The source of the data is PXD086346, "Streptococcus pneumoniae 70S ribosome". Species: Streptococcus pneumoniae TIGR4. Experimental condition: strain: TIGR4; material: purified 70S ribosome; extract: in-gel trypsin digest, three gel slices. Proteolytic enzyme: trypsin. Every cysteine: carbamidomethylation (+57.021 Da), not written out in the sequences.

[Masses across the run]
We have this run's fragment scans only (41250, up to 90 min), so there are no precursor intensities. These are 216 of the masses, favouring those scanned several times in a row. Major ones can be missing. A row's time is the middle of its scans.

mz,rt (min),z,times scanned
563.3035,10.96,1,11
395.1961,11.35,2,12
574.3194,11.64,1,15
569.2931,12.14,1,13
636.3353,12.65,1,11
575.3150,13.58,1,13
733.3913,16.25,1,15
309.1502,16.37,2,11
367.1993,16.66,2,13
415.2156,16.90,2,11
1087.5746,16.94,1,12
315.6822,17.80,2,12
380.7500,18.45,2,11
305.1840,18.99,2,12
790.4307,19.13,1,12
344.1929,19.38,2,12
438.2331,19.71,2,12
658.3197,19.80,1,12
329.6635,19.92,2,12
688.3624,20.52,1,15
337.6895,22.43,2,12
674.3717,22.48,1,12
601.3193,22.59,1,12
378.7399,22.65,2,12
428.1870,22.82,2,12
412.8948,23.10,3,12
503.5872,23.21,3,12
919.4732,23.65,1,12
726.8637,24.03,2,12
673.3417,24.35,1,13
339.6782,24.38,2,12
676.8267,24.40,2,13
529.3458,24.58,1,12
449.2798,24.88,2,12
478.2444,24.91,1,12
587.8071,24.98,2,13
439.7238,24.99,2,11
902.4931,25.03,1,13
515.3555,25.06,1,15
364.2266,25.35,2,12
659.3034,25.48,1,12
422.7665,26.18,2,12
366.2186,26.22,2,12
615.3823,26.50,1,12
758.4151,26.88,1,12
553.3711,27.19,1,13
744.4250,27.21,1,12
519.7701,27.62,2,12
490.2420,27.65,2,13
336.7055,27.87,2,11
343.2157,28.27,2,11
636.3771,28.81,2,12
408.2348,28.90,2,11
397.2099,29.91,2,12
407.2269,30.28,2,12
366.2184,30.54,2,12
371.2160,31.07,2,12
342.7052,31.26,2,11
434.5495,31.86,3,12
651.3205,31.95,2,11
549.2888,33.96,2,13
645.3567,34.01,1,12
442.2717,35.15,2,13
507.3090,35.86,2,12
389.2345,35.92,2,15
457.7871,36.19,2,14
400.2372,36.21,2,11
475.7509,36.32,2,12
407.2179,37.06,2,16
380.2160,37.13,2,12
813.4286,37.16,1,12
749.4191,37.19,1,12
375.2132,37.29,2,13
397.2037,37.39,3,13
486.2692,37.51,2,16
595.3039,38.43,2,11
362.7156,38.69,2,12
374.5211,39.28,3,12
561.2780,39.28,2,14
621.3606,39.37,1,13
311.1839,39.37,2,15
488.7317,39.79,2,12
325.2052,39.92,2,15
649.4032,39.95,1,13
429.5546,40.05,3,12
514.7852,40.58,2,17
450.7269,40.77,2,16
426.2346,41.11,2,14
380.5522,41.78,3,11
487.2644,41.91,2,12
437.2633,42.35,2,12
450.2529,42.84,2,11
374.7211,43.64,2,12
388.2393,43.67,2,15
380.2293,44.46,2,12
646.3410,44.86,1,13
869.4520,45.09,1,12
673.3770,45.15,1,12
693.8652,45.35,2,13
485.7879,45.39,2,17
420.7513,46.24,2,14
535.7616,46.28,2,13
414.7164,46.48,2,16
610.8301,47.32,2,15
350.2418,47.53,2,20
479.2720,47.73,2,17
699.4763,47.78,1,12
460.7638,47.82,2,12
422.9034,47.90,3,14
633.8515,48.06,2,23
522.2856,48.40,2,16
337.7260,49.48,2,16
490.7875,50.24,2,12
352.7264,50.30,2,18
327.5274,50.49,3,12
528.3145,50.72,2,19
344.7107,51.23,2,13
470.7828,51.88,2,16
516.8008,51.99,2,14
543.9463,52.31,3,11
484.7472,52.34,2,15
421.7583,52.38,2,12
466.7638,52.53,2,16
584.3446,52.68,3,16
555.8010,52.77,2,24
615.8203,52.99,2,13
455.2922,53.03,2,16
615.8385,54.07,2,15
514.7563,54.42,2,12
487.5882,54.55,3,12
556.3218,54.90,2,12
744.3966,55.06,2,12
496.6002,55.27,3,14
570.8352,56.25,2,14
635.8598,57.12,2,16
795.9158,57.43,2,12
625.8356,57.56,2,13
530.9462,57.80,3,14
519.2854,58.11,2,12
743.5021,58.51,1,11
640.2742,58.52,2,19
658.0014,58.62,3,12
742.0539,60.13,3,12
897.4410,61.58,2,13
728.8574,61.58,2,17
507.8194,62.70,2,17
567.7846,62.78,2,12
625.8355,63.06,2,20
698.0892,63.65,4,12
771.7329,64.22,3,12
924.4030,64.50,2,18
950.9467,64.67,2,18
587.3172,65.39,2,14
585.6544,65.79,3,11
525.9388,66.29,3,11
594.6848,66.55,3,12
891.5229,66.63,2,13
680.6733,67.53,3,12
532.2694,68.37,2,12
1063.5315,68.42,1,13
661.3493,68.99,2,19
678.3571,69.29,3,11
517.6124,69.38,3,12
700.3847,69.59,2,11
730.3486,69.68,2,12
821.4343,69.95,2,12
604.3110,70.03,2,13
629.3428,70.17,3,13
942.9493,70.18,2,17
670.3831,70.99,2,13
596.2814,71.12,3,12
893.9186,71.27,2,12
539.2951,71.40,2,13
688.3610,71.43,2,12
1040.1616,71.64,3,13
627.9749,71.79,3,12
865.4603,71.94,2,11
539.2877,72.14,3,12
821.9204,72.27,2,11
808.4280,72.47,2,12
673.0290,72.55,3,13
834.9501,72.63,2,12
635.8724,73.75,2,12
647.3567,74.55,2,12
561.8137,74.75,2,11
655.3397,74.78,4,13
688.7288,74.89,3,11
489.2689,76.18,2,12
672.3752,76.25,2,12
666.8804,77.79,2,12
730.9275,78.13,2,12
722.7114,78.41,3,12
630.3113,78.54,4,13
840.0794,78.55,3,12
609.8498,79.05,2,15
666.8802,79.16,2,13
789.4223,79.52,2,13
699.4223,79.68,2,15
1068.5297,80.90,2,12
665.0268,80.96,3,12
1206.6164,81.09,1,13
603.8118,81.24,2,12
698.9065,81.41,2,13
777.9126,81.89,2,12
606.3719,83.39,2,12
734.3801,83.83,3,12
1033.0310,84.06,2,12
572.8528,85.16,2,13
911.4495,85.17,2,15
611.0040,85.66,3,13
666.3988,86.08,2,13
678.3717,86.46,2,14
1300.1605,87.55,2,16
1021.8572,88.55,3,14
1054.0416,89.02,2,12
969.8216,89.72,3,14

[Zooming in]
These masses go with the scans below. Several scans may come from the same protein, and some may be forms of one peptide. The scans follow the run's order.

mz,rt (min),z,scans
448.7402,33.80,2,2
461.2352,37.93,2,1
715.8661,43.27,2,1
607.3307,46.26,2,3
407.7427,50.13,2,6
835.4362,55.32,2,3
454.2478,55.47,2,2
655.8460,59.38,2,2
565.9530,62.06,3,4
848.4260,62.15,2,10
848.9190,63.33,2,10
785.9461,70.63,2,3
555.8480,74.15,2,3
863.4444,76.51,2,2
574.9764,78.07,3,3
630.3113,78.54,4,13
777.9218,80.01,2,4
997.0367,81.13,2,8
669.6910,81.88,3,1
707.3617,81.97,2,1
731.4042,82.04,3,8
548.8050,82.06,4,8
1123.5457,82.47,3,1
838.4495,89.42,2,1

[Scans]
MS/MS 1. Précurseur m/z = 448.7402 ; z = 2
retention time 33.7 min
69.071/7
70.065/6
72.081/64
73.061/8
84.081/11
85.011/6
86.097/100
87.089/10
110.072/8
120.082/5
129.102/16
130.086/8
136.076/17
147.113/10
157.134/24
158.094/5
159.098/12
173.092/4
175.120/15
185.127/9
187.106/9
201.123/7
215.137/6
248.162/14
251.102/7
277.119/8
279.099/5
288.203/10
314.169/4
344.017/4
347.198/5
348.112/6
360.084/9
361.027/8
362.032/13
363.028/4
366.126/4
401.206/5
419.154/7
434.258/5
Proposed peptide: IADYSVTK (high)
From: Ribosomal RNA small subunit methyltransferase A (rsmA, Q97NN5)
Fragment annotation: 72.081 is Imm-V; 84.081 is Imm-K-NH3; 86.097 is Imm-L/I; 129.102 is y1-H2O; 130.086 is y1-NH3; 136.076 is Imm-Y; 147.113 is y1; 157.134 is a2; 185.127 is b2; 187.106 is internal SV; 201.123 is internal VT; 248.162 is y2; 251.102 is internal YS; 279.099 is internal DY; 366.126 is internal DYS; 434.258 is y4

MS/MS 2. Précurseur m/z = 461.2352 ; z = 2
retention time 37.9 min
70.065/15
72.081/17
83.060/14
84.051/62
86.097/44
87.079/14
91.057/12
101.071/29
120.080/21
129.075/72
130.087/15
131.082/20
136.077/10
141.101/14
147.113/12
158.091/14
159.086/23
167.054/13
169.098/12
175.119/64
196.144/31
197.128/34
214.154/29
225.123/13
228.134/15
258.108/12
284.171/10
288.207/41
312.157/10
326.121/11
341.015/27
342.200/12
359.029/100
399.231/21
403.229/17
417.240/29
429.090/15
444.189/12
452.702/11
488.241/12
Proposed peptide: not identified

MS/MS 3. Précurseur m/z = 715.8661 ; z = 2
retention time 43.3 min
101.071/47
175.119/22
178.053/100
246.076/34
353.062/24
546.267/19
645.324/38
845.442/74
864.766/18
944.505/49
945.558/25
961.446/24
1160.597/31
Proposed peptide: AAQSEVSIVNQER (high)
From: Chorismate synthase (aroC, P0A2Y6)
Fragment annotation: 101.071 is Imm-Q; 175.119 is y1; 546.267 is y4; 645.324 is y5; 845.442 is y7; 944.505 is y8; 1160.597 is y10

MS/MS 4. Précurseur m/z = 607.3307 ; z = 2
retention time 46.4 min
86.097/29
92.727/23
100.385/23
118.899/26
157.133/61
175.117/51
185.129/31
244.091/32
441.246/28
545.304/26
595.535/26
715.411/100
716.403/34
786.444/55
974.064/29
Proposed peptide: ALDQAGLSPSVR (fairly high)
From: Ribosomal RNA small subunit methyltransferase A (rsmA, Q97NN5)
Fragment annotation: 86.097 is Imm-L/I; 157.133 is a2; 175.117 is y1; 185.129 is b2; 244.091 is internal DQ; 441.246 is y4-NH3; 545.304 is y5; 715.411 is y7; 786.444 is y8

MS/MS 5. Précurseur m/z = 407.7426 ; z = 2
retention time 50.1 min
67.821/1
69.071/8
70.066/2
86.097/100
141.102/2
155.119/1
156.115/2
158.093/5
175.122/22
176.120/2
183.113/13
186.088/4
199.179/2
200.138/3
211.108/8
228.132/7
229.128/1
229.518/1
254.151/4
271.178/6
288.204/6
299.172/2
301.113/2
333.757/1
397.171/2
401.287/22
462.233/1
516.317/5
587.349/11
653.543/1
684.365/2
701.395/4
Proposed peptide: INADILR (high)
From: Small ribosomal subunit protein bS6 (rpsF, P66602)
Fragment annotation: 86.097 is Imm-L/I; 158.093 is y1-NH3; 175.122 is y1; 186.088 is internal NA; 200.138 is a2; 211.108 is b2-NH3; 228.132 is b2; 271.178 is a3; 288.204 is y2; 299.172 is b3; 301.113 is internal NAD; 397.171 is b4-NH3; 401.287 is y3; 516.317 is y4; 587.349 is y5; 684.365 is y6-NH3; 701.395 is y6

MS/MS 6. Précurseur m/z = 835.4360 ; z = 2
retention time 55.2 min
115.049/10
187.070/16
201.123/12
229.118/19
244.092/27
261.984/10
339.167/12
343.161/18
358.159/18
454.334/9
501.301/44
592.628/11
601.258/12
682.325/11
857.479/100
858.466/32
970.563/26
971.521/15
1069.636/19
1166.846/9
Proposed peptide: GGEVEEVIPATSPVGTK (fairly high)
From: DNA mismatch repair protein HexB (hexB, P0A3R1)
Fragment annotation: 115.049 is b2; 187.070 is internal GE; 201.123 is internal EV-CO; 229.118 is internal EV; 244.092 is b3; 343.161 is b4; 358.159 is internal EVE; 501.301 is y5; 601.258 is b6; 857.479 is y9; 970.563 is y10; 1069.636 is y11

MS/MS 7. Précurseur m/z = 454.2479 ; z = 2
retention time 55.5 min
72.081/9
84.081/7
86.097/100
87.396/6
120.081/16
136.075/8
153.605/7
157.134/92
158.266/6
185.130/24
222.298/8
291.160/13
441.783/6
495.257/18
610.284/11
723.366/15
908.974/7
Proposed peptide: AILDGFGSK (fairly high)
From: DNA mismatch repair protein HexB (hexB, P0A3R1)
Fragment annotation: 84.081 is Imm-K-NH3; 86.097 is Imm-L/I; 120.081 is Imm-F; 157.134 is a2; 185.130 is b2; 495.257 is y5; 610.284 is y6; 723.366 is y7

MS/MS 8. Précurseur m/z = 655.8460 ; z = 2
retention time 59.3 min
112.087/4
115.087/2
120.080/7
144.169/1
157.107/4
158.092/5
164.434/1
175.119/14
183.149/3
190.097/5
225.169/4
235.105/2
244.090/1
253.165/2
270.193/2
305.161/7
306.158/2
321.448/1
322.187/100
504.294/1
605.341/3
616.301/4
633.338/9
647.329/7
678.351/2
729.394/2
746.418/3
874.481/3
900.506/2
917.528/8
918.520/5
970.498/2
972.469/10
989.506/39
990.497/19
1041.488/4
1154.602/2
Proposed peptide: RLAYEIQDFR (high)
From: Small ribosomal subunit protein bS6 (rpsF, P66602)
Fragment annotation: 112.087 is Imm-R-NH3; 120.080 is Imm-F; 157.107 is y1-H2O; 158.092 is y1-NH3; 175.119 is y1; 253.165 is b2-NH3; 270.193 is b2; 305.161 is y2-NH3; 322.187 is y2; 504.294 is b4; 605.341 is a5; 616.301 is b5-NH3; 633.338 is b5; 647.329 is prec-NH3++; 678.351 is y5; 729.394 is b6-NH3; 746.418 is b6; 874.481 is b7; 972.469 is b8-NH3; 989.506 is b8; 1041.488 is y8; 1154.602 is y9

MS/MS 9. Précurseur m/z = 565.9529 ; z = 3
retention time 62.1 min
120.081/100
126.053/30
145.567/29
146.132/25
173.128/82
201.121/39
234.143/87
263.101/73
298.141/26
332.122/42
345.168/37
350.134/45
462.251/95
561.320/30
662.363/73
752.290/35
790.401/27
Proposed peptide: FDSILTDNGATVVESK (fairly high)
From: Small ribosomal subunit protein bS6 (rpsF, P66602)
Fragment annotation: 120.081 is Imm-F; 173.128 is internal SI-CO; 201.121 is internal SI; 234.143 is y2; 263.101 is b2; 332.122 is b3-H2O; 350.134 is b3; 462.251 is y4; 561.320 is y5; 662.363 is y6

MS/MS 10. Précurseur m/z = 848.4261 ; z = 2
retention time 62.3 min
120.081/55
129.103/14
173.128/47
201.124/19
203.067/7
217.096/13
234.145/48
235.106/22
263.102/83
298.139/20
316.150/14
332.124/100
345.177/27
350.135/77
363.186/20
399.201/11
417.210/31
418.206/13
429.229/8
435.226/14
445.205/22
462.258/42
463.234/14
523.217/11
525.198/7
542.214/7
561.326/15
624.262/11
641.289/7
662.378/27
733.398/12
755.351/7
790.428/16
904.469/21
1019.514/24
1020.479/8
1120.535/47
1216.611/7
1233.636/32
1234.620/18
The same neutral mass as scan 9, in a different charge state and at about the same time. The peaks in common include that scan's b2, b3, y2, y4, y5 and y6.
Proposed peptide: FDSILTDNGATVVESK (high)
From: Small ribosomal subunit protein bS6 (rpsF, P66602)
Fragment annotation: 120.081 is Imm-F; 129.103 is y1-H2O; 173.128 is internal SI-CO; 201.124 is internal SI; 203.067 is internal DS; 234.145 is y2; 235.106 is a2; 263.102 is b2; 298.139 is internal DSI-H2O; 316.150 is internal DSI; 332.124 is b3-H2O; 345.177 is y3-H2O; 350.135 is b3; 363.186 is y3; 445.205 is b4-H2O; 462.258 is y4; 561.326 is y5; 662.378 is y6; 733.398 is y7; 790.428 is y8; 904.469 is y9; 1019.514 is y10; 1120.535 is y11; 1216.611 is y12-NH3; 1233.636 is y12; 1234.620 is b12

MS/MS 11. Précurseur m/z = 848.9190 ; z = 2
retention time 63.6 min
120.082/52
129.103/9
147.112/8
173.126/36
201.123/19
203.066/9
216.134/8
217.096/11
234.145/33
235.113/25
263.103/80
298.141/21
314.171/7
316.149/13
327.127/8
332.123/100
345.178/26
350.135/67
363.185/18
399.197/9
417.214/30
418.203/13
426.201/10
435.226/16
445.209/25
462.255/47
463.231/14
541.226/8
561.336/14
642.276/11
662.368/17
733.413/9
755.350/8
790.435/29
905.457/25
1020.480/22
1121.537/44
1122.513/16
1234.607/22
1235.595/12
Against scan 10, this peptide measures about 0.99 Da heavier. Recurring here: scan 10's b2, b3, y2, y3, y4, y6, y7 and y8. Moved by the same mass: scan 10's b12 to 1235.595, y9 to 905.457, y10 to 1020.480, y11 to 1121.537, y12 to 1234.607.
Proposed peptide: FDSILTDN[Deamidated]GATVVESK (high)
From: Small ribosomal subunit protein bS6 (rpsF, P66602)
Fragment annotation: 120.082 is Imm-F; 129.103 is y1-H2O; 147.112 is y1; 201.123 is internal SI; 203.066 is internal DS; 216.134 is y2-H2O; 234.145 is y2; 263.103 is b2; 298.141 is internal DSI-H2O; 316.149 is internal DSI; 332.123 is b3-H2O; 345.178 is y3-H2O; 350.135 is b3; 363.185 is y3; 445.209 is b4-H2O; 462.255 is y4; 662.368 is y6; 733.413 is y7; 790.435 is y8; 905.457 is y9; 1020.480 is y10; 1121.537 is y11; 1234.607 is y12; 1235.595 is b12

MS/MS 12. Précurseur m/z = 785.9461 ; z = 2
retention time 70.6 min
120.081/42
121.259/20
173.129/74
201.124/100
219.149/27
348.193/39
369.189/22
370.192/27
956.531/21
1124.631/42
Proposed peptide: TVFVPAPNVDSAILK (fairly high)
From: Ribosomal RNA small subunit methyltransferase A (rsmA, Q97NN5)
Fragment annotation: 120.081 is Imm-F; 173.129 is a2; 201.124 is b2; 348.193 is b3; 956.531 is y9; 1124.631 is y11

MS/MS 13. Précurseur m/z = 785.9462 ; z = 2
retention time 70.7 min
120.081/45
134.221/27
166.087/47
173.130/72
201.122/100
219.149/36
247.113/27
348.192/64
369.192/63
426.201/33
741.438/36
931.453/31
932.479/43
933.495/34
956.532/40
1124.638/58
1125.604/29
Same precursor as scan 12 and at about the same time. The peaks in common include that scan's b2, b3, y9 and y11.
Proposed peptide: TVFVPAPNVDSAILK (fairly high)
From: Ribosomal RNA small subunit methyltransferase A (rsmA, Q97NN5)
Fragment annotation: 120.081 is Imm-F; 173.130 is a2; 201.122 is b2; 348.192 is b3; 426.201 is internal PNVD; 956.532 is y9; 1124.638 is y11

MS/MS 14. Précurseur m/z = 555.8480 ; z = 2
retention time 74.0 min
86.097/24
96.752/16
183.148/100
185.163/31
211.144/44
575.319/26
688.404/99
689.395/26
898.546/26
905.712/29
Proposed peptide: LVPILADTLR (fairly high)
From: Ribosomal RNA small subunit methyltransferase A (rsmA, Q97NN5)
Fragment annotation: 86.097 is Imm-L/I; 183.148 is internal PI-CO; 185.163 is a2; 211.144 is internal PI; 575.319 is y5; 688.404 is y6; 898.546 is y8

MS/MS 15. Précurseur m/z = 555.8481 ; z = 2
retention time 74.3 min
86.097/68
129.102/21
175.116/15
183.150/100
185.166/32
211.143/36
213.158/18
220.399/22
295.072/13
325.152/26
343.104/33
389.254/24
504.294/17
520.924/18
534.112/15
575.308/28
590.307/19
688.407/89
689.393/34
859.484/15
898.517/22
Proposed peptide: LVPILADTLR (high)
From: Ribosomal RNA small subunit methyltransferase A (rsmA, Q97NN5)
Fragment annotation: 86.097 is Imm-L/I; 175.116 is y1; 185.166 is a2; 211.143 is internal PI; 213.158 is b2; 389.254 is y3; 575.308 is y5; 688.407 is y6; 898.517 is y8

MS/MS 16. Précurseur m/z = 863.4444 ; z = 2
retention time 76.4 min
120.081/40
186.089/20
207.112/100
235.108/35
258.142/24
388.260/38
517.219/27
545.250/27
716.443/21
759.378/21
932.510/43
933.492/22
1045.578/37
Proposed peptide: SFGQNFLTDTNILQK (fairly high)
From: Ribosomal RNA small subunit methyltransferase A (rsmA, Q97NN5)
Fragment annotation: 120.081 is Imm-F; 186.089 is internal GQ; 207.112 is a2; 235.108 is b2; 258.142 is y2-NH3; 388.260 is y3; 716.443 is y6; 932.510 is y8; 1045.578 is y9

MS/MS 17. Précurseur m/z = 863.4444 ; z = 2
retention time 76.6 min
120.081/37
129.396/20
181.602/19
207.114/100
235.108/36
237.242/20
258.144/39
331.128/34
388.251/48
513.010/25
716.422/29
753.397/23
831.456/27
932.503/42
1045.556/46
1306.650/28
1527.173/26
Same precursor as scan 16 and at about the same time. Shared peaks include scan 16's b2, y3 and y8.
Proposed peptide: SFGQNFLTDTNILQK (fairly high)
From: Ribosomal RNA small subunit methyltransferase A (rsmA, Q97NN5)
Fragment annotation: 120.081 is Imm-F; 207.114 is a2; 235.108 is b2; 258.144 is y2-NH3; 388.251 is y3; 716.422 is y6; 831.456 is y7; 932.503 is y8

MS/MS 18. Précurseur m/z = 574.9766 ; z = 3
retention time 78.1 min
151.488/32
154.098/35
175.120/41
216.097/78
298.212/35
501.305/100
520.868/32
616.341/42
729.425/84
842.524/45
Proposed peptide: SQQAELSHIIDIVNR (fairly high)
From: DNA mismatch repair protein HexB (hexB, P0A3R1)
Fragment annotation: 175.120 is y1; 216.097 is b2; 501.305 is y4; 616.341 is y5; 729.425 is y6; 842.524 is y7

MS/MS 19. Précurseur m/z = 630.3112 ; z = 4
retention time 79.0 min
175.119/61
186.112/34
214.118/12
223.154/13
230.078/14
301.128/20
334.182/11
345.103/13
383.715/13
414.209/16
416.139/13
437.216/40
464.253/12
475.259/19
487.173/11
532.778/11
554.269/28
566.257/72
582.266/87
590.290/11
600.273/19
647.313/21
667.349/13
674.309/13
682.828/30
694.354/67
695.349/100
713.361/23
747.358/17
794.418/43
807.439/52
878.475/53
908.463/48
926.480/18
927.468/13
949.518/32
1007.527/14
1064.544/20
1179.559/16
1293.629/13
Proposed peptide: EGLYHIVNVEANDDAALKEFDR (high)
From: Small ribosomal subunit protein bS6 (rpsF, P66602)
Fragment annotation: 175.119 is y1; 214.118 is internal VN; 230.078 is internal ND; 345.103 is internal NDD; 437.216 is y3; 475.259 is y8++; 532.778 is y9++; 566.257 is y4; 582.266 is b5-H2O; 590.290 is y10++; 600.273 is b5; 647.313 is y11++; 674.309 is y12-NH3++; 682.828 is y12++; 694.354 is y5; 695.349 is b6-H2O; 713.361 is b6; 747.358 is y13++; 794.418 is b7-H2O; 807.439 is y6; 878.475 is y7; 908.463 is b8-H2O; 926.480 is b8; 949.518 is y8; 1007.527 is b9-H2O; 1064.544 is y9; 1179.559 is y10; 1293.629 is y11

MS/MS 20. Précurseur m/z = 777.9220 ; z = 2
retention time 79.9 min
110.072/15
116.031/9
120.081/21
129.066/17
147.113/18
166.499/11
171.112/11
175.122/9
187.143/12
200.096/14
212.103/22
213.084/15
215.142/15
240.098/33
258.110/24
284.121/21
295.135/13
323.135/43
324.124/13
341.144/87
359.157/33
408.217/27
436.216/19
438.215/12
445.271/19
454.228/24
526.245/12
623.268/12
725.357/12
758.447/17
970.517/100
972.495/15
Proposed peptide: EQTLIPDALENLAK (fairly high)
From: DNA mismatch repair protein HexB (hexB, P0A3R1)
Fragment annotation: 147.113 is y1; 187.143 is internal TL-CO; 215.142 is internal TL; 240.098 is b2-H2O; 258.110 is b2; 341.144 is b3-H2O; 359.157 is b3; 445.271 is y4; 454.228 is b4-H2O; 758.447 is y7; 970.517 is y9

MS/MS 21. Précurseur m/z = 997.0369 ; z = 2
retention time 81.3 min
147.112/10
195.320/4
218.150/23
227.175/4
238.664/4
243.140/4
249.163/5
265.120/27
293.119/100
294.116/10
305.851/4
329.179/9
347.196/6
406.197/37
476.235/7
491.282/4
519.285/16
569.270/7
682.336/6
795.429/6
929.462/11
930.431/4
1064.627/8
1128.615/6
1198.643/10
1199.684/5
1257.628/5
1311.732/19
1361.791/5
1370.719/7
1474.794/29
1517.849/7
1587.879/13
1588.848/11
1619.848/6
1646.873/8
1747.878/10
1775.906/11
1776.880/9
Proposed peptide: YEILYIIRPNIEEEAK (high)
From: Small ribosomal subunit protein bS6 (rpsF, P66602)
Fragment annotation: 147.112 is y1; 218.150 is y2; 227.175 is internal IL; 265.120 is a2; 293.119 is b2; 329.179 is y3-H2O; 347.196 is y3; 406.197 is b3; 476.235 is y4; 519.285 is b4; 682.336 is b5; 795.429 is b6; 929.462 is y8; 1064.627 is b8; 1198.643 is y10; 1311.732 is y11; 1474.794 is y12; 1517.849 is b12; 1587.879 is y13; 1646.873 is b13; 1775.906 is b14

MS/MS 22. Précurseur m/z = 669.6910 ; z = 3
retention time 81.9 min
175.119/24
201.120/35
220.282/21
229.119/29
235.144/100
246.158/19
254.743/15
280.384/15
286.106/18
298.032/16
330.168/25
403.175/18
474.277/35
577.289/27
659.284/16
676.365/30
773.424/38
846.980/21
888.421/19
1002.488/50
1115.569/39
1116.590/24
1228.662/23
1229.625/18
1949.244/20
Proposed peptide: no confident match

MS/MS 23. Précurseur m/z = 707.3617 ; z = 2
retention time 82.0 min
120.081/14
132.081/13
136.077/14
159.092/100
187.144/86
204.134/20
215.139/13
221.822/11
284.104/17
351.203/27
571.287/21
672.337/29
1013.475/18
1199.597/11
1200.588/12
Proposed peptide: TLWNNLTGYFGK (fairly high)
From: Ribosomal RNA small subunit methyltransferase A (rsmA, Q97NN5)
Fragment annotation: 120.081 is Imm-F; 136.077 is Imm-Y; 159.092 is Imm-W; 187.144 is a2; 204.134 is y2; 215.139 is b2; 351.203 is y3; 571.287 is y5; 672.337 is y6

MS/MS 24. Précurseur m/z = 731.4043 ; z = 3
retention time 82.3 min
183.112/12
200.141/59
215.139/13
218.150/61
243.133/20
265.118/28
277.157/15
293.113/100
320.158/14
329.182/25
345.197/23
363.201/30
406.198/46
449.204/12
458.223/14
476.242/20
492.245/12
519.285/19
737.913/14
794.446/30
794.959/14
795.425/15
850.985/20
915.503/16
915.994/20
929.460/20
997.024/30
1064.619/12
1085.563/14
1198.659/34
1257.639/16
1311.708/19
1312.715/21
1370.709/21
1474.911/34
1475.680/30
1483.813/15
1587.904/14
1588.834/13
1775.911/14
Relative to scan 21, the neutral mass is about 199.13 Da heavier. Recurring here: that scan's y2, y4, y8, y10 and y11. Shifted by that mass: scan 21's b2 to 492.245 (b4 here).
Proposed peptide: AKYEILYIIRPNIEEEAK (high)
From: Small ribosomal subunit protein bS6 (rpsF, P66602)
Fragment annotation: 183.112 is b2-NH3; 200.141 is b2; 215.139 is internal EI-CO; 218.150 is y2; 243.133 is internal EI; 265.118 is internal YE-CO; 277.157 is internal LY; 293.113 is internal YE; 329.182 is y3-H2O; 345.197 is b3-H2O; 363.201 is b3; 406.198 is internal YEI; 458.223 is y4-H2O; 476.242 is y4; 492.245 is b4; 519.285 is internal YEIL; 737.913 is b12++; 794.446 is y13++; 850.985 is y14++; 915.503 is y15++; 929.460 is y8; 997.024 is y16++; 1085.563 is y9; 1198.659 is y10; 1311.708 is y11; 1312.715 is y11 isotope; 1587.904 is b13

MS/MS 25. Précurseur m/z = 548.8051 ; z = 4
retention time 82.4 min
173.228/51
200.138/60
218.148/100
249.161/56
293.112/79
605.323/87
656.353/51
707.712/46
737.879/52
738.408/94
Proposed peptide: AKYEILYIIRPNIEEEAK (low)
From: Small ribosomal subunit protein bS6 (rpsF, P66602), if the peptide is right
Fragment annotation: 200.138 is b2; 218.148 is y2; 293.112 is internal YE; 605.323 is b5; 707.712 is y17+++

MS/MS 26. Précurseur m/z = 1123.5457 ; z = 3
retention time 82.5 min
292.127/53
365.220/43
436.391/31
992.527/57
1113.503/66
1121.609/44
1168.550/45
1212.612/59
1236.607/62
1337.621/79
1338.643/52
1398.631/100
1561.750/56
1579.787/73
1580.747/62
Proposed peptide: TEPSRPSQTEVADYQVELTDEGQDLTLFAK as its M+1 isotope (low)
From: DNA mismatch repair protein HexB (hexB, P0A3R1), if the peptide is right
Fragment annotation: 292.127 is internal YQ; 365.220 is y3; 992.527 is y9; 1113.503 is b10; 1236.607 is y11; 1398.631 is b13; 1561.750 is y14-H2O; 1579.787 is y14

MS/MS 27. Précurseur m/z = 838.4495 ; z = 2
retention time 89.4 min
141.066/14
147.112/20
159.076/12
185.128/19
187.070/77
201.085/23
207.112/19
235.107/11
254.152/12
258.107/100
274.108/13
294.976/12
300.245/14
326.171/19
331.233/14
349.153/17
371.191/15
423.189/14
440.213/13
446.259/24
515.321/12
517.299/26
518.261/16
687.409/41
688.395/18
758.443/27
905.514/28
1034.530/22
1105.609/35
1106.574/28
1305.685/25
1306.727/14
Proposed peptide: GEALSLAEFAGLADALK (high)
From: Ribosomal RNA small subunit methyltransferase A (rsmA, Q97NN5)
Fragment annotation: 147.112 is y1; 159.076 is a2; 185.128 is internal AL; 187.070 is b2; 201.085 is internal EA; 258.107 is b3; 331.233 is y3; 371.191 is b4; 440.213 is b5-H2O; 446.259 is y4; 517.299 is y5; 687.409 is y7; 758.443 is y8; 905.514 is y9; 1105.609 is y11; 1305.685 is y13

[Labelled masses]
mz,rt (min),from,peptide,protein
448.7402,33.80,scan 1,IADYSVTK,rsmA
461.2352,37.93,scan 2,unlabelled,-
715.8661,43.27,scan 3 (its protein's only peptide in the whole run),AAQSEVSIVNQER,aroC (rests on one peptide)
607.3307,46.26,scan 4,ALDQAGLSPSVR,rsmA
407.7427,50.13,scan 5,INADILR,rpsF
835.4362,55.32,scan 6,GGEVEEVIPATSPVGTK,hexB
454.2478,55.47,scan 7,AILDGFGSK,hexB
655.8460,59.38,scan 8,RLAYEIQDFR,rpsF
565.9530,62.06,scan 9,FDSILTDNGATVVESK,rpsF
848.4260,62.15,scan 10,FDSILTDNGATVVESK,rpsF
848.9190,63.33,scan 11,FDSILTDN[Deamidated]GATVVESK,rpsF
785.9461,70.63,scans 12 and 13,TVFVPAPNVDSAILK,rsmA
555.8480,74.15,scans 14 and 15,LVPILADTLR,rsmA
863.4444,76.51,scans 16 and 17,SFGQNFLTDTNILQK,rsmA
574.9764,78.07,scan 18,SQQAELSHIIDIVNR,hexB
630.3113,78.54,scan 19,EGLYHIVNVEANDDAALKEFDR,rpsF
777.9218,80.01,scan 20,EQTLIPDALENLAK,hexB
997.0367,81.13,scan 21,YEILYIIRPNIEEEAK,rpsF
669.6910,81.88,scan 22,unlabelled,-
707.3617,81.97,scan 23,TLWNNLTGYFGK,rsmA
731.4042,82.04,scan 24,AKYEILYIIRPNIEEEAK,rpsF
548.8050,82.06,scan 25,AKYEILYIIRPNIEEEAK (uncertain),"rpsF, if the peptide is right"
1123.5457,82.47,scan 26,TEPSRPSQTEVADYQVELTDEGQDLTLFAK as its M+1 isotope (uncertain),"hexB, if the peptide is right"
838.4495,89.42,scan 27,GEALSLAEFAGLADALK,rsmA

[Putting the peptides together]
- Scans 1, 4, 12, 13, 14, 15, 16, 17, 23 and 27: 7 peptides of Ribosomal RNA small subunit methyltransferase A (rsmA, Q97NN5). These scans cover residues 3-10, 23-37, 80-89, 191-205, 236-247 and 258-286 of its 290 residues.
- Scans 5, 8, 9, 10, 11, 19, 21 and 24: 6 peptides of Small ribosomal subunit protein bS6 (rpsF, P66602). These scans cover residues 2-19, 26-41, 47-78 and 82-88 of its 96 residues. Scan 25 may belong here too.
- Scans 6, 7, 18 and 20: 4 peptides of DNA mismatch repair protein HexB (hexB, P0A3R1). These scans cover residues 128-144, 163-177, 267-275 and 328-341 of its 649 residues. Scan 26 may belong here too.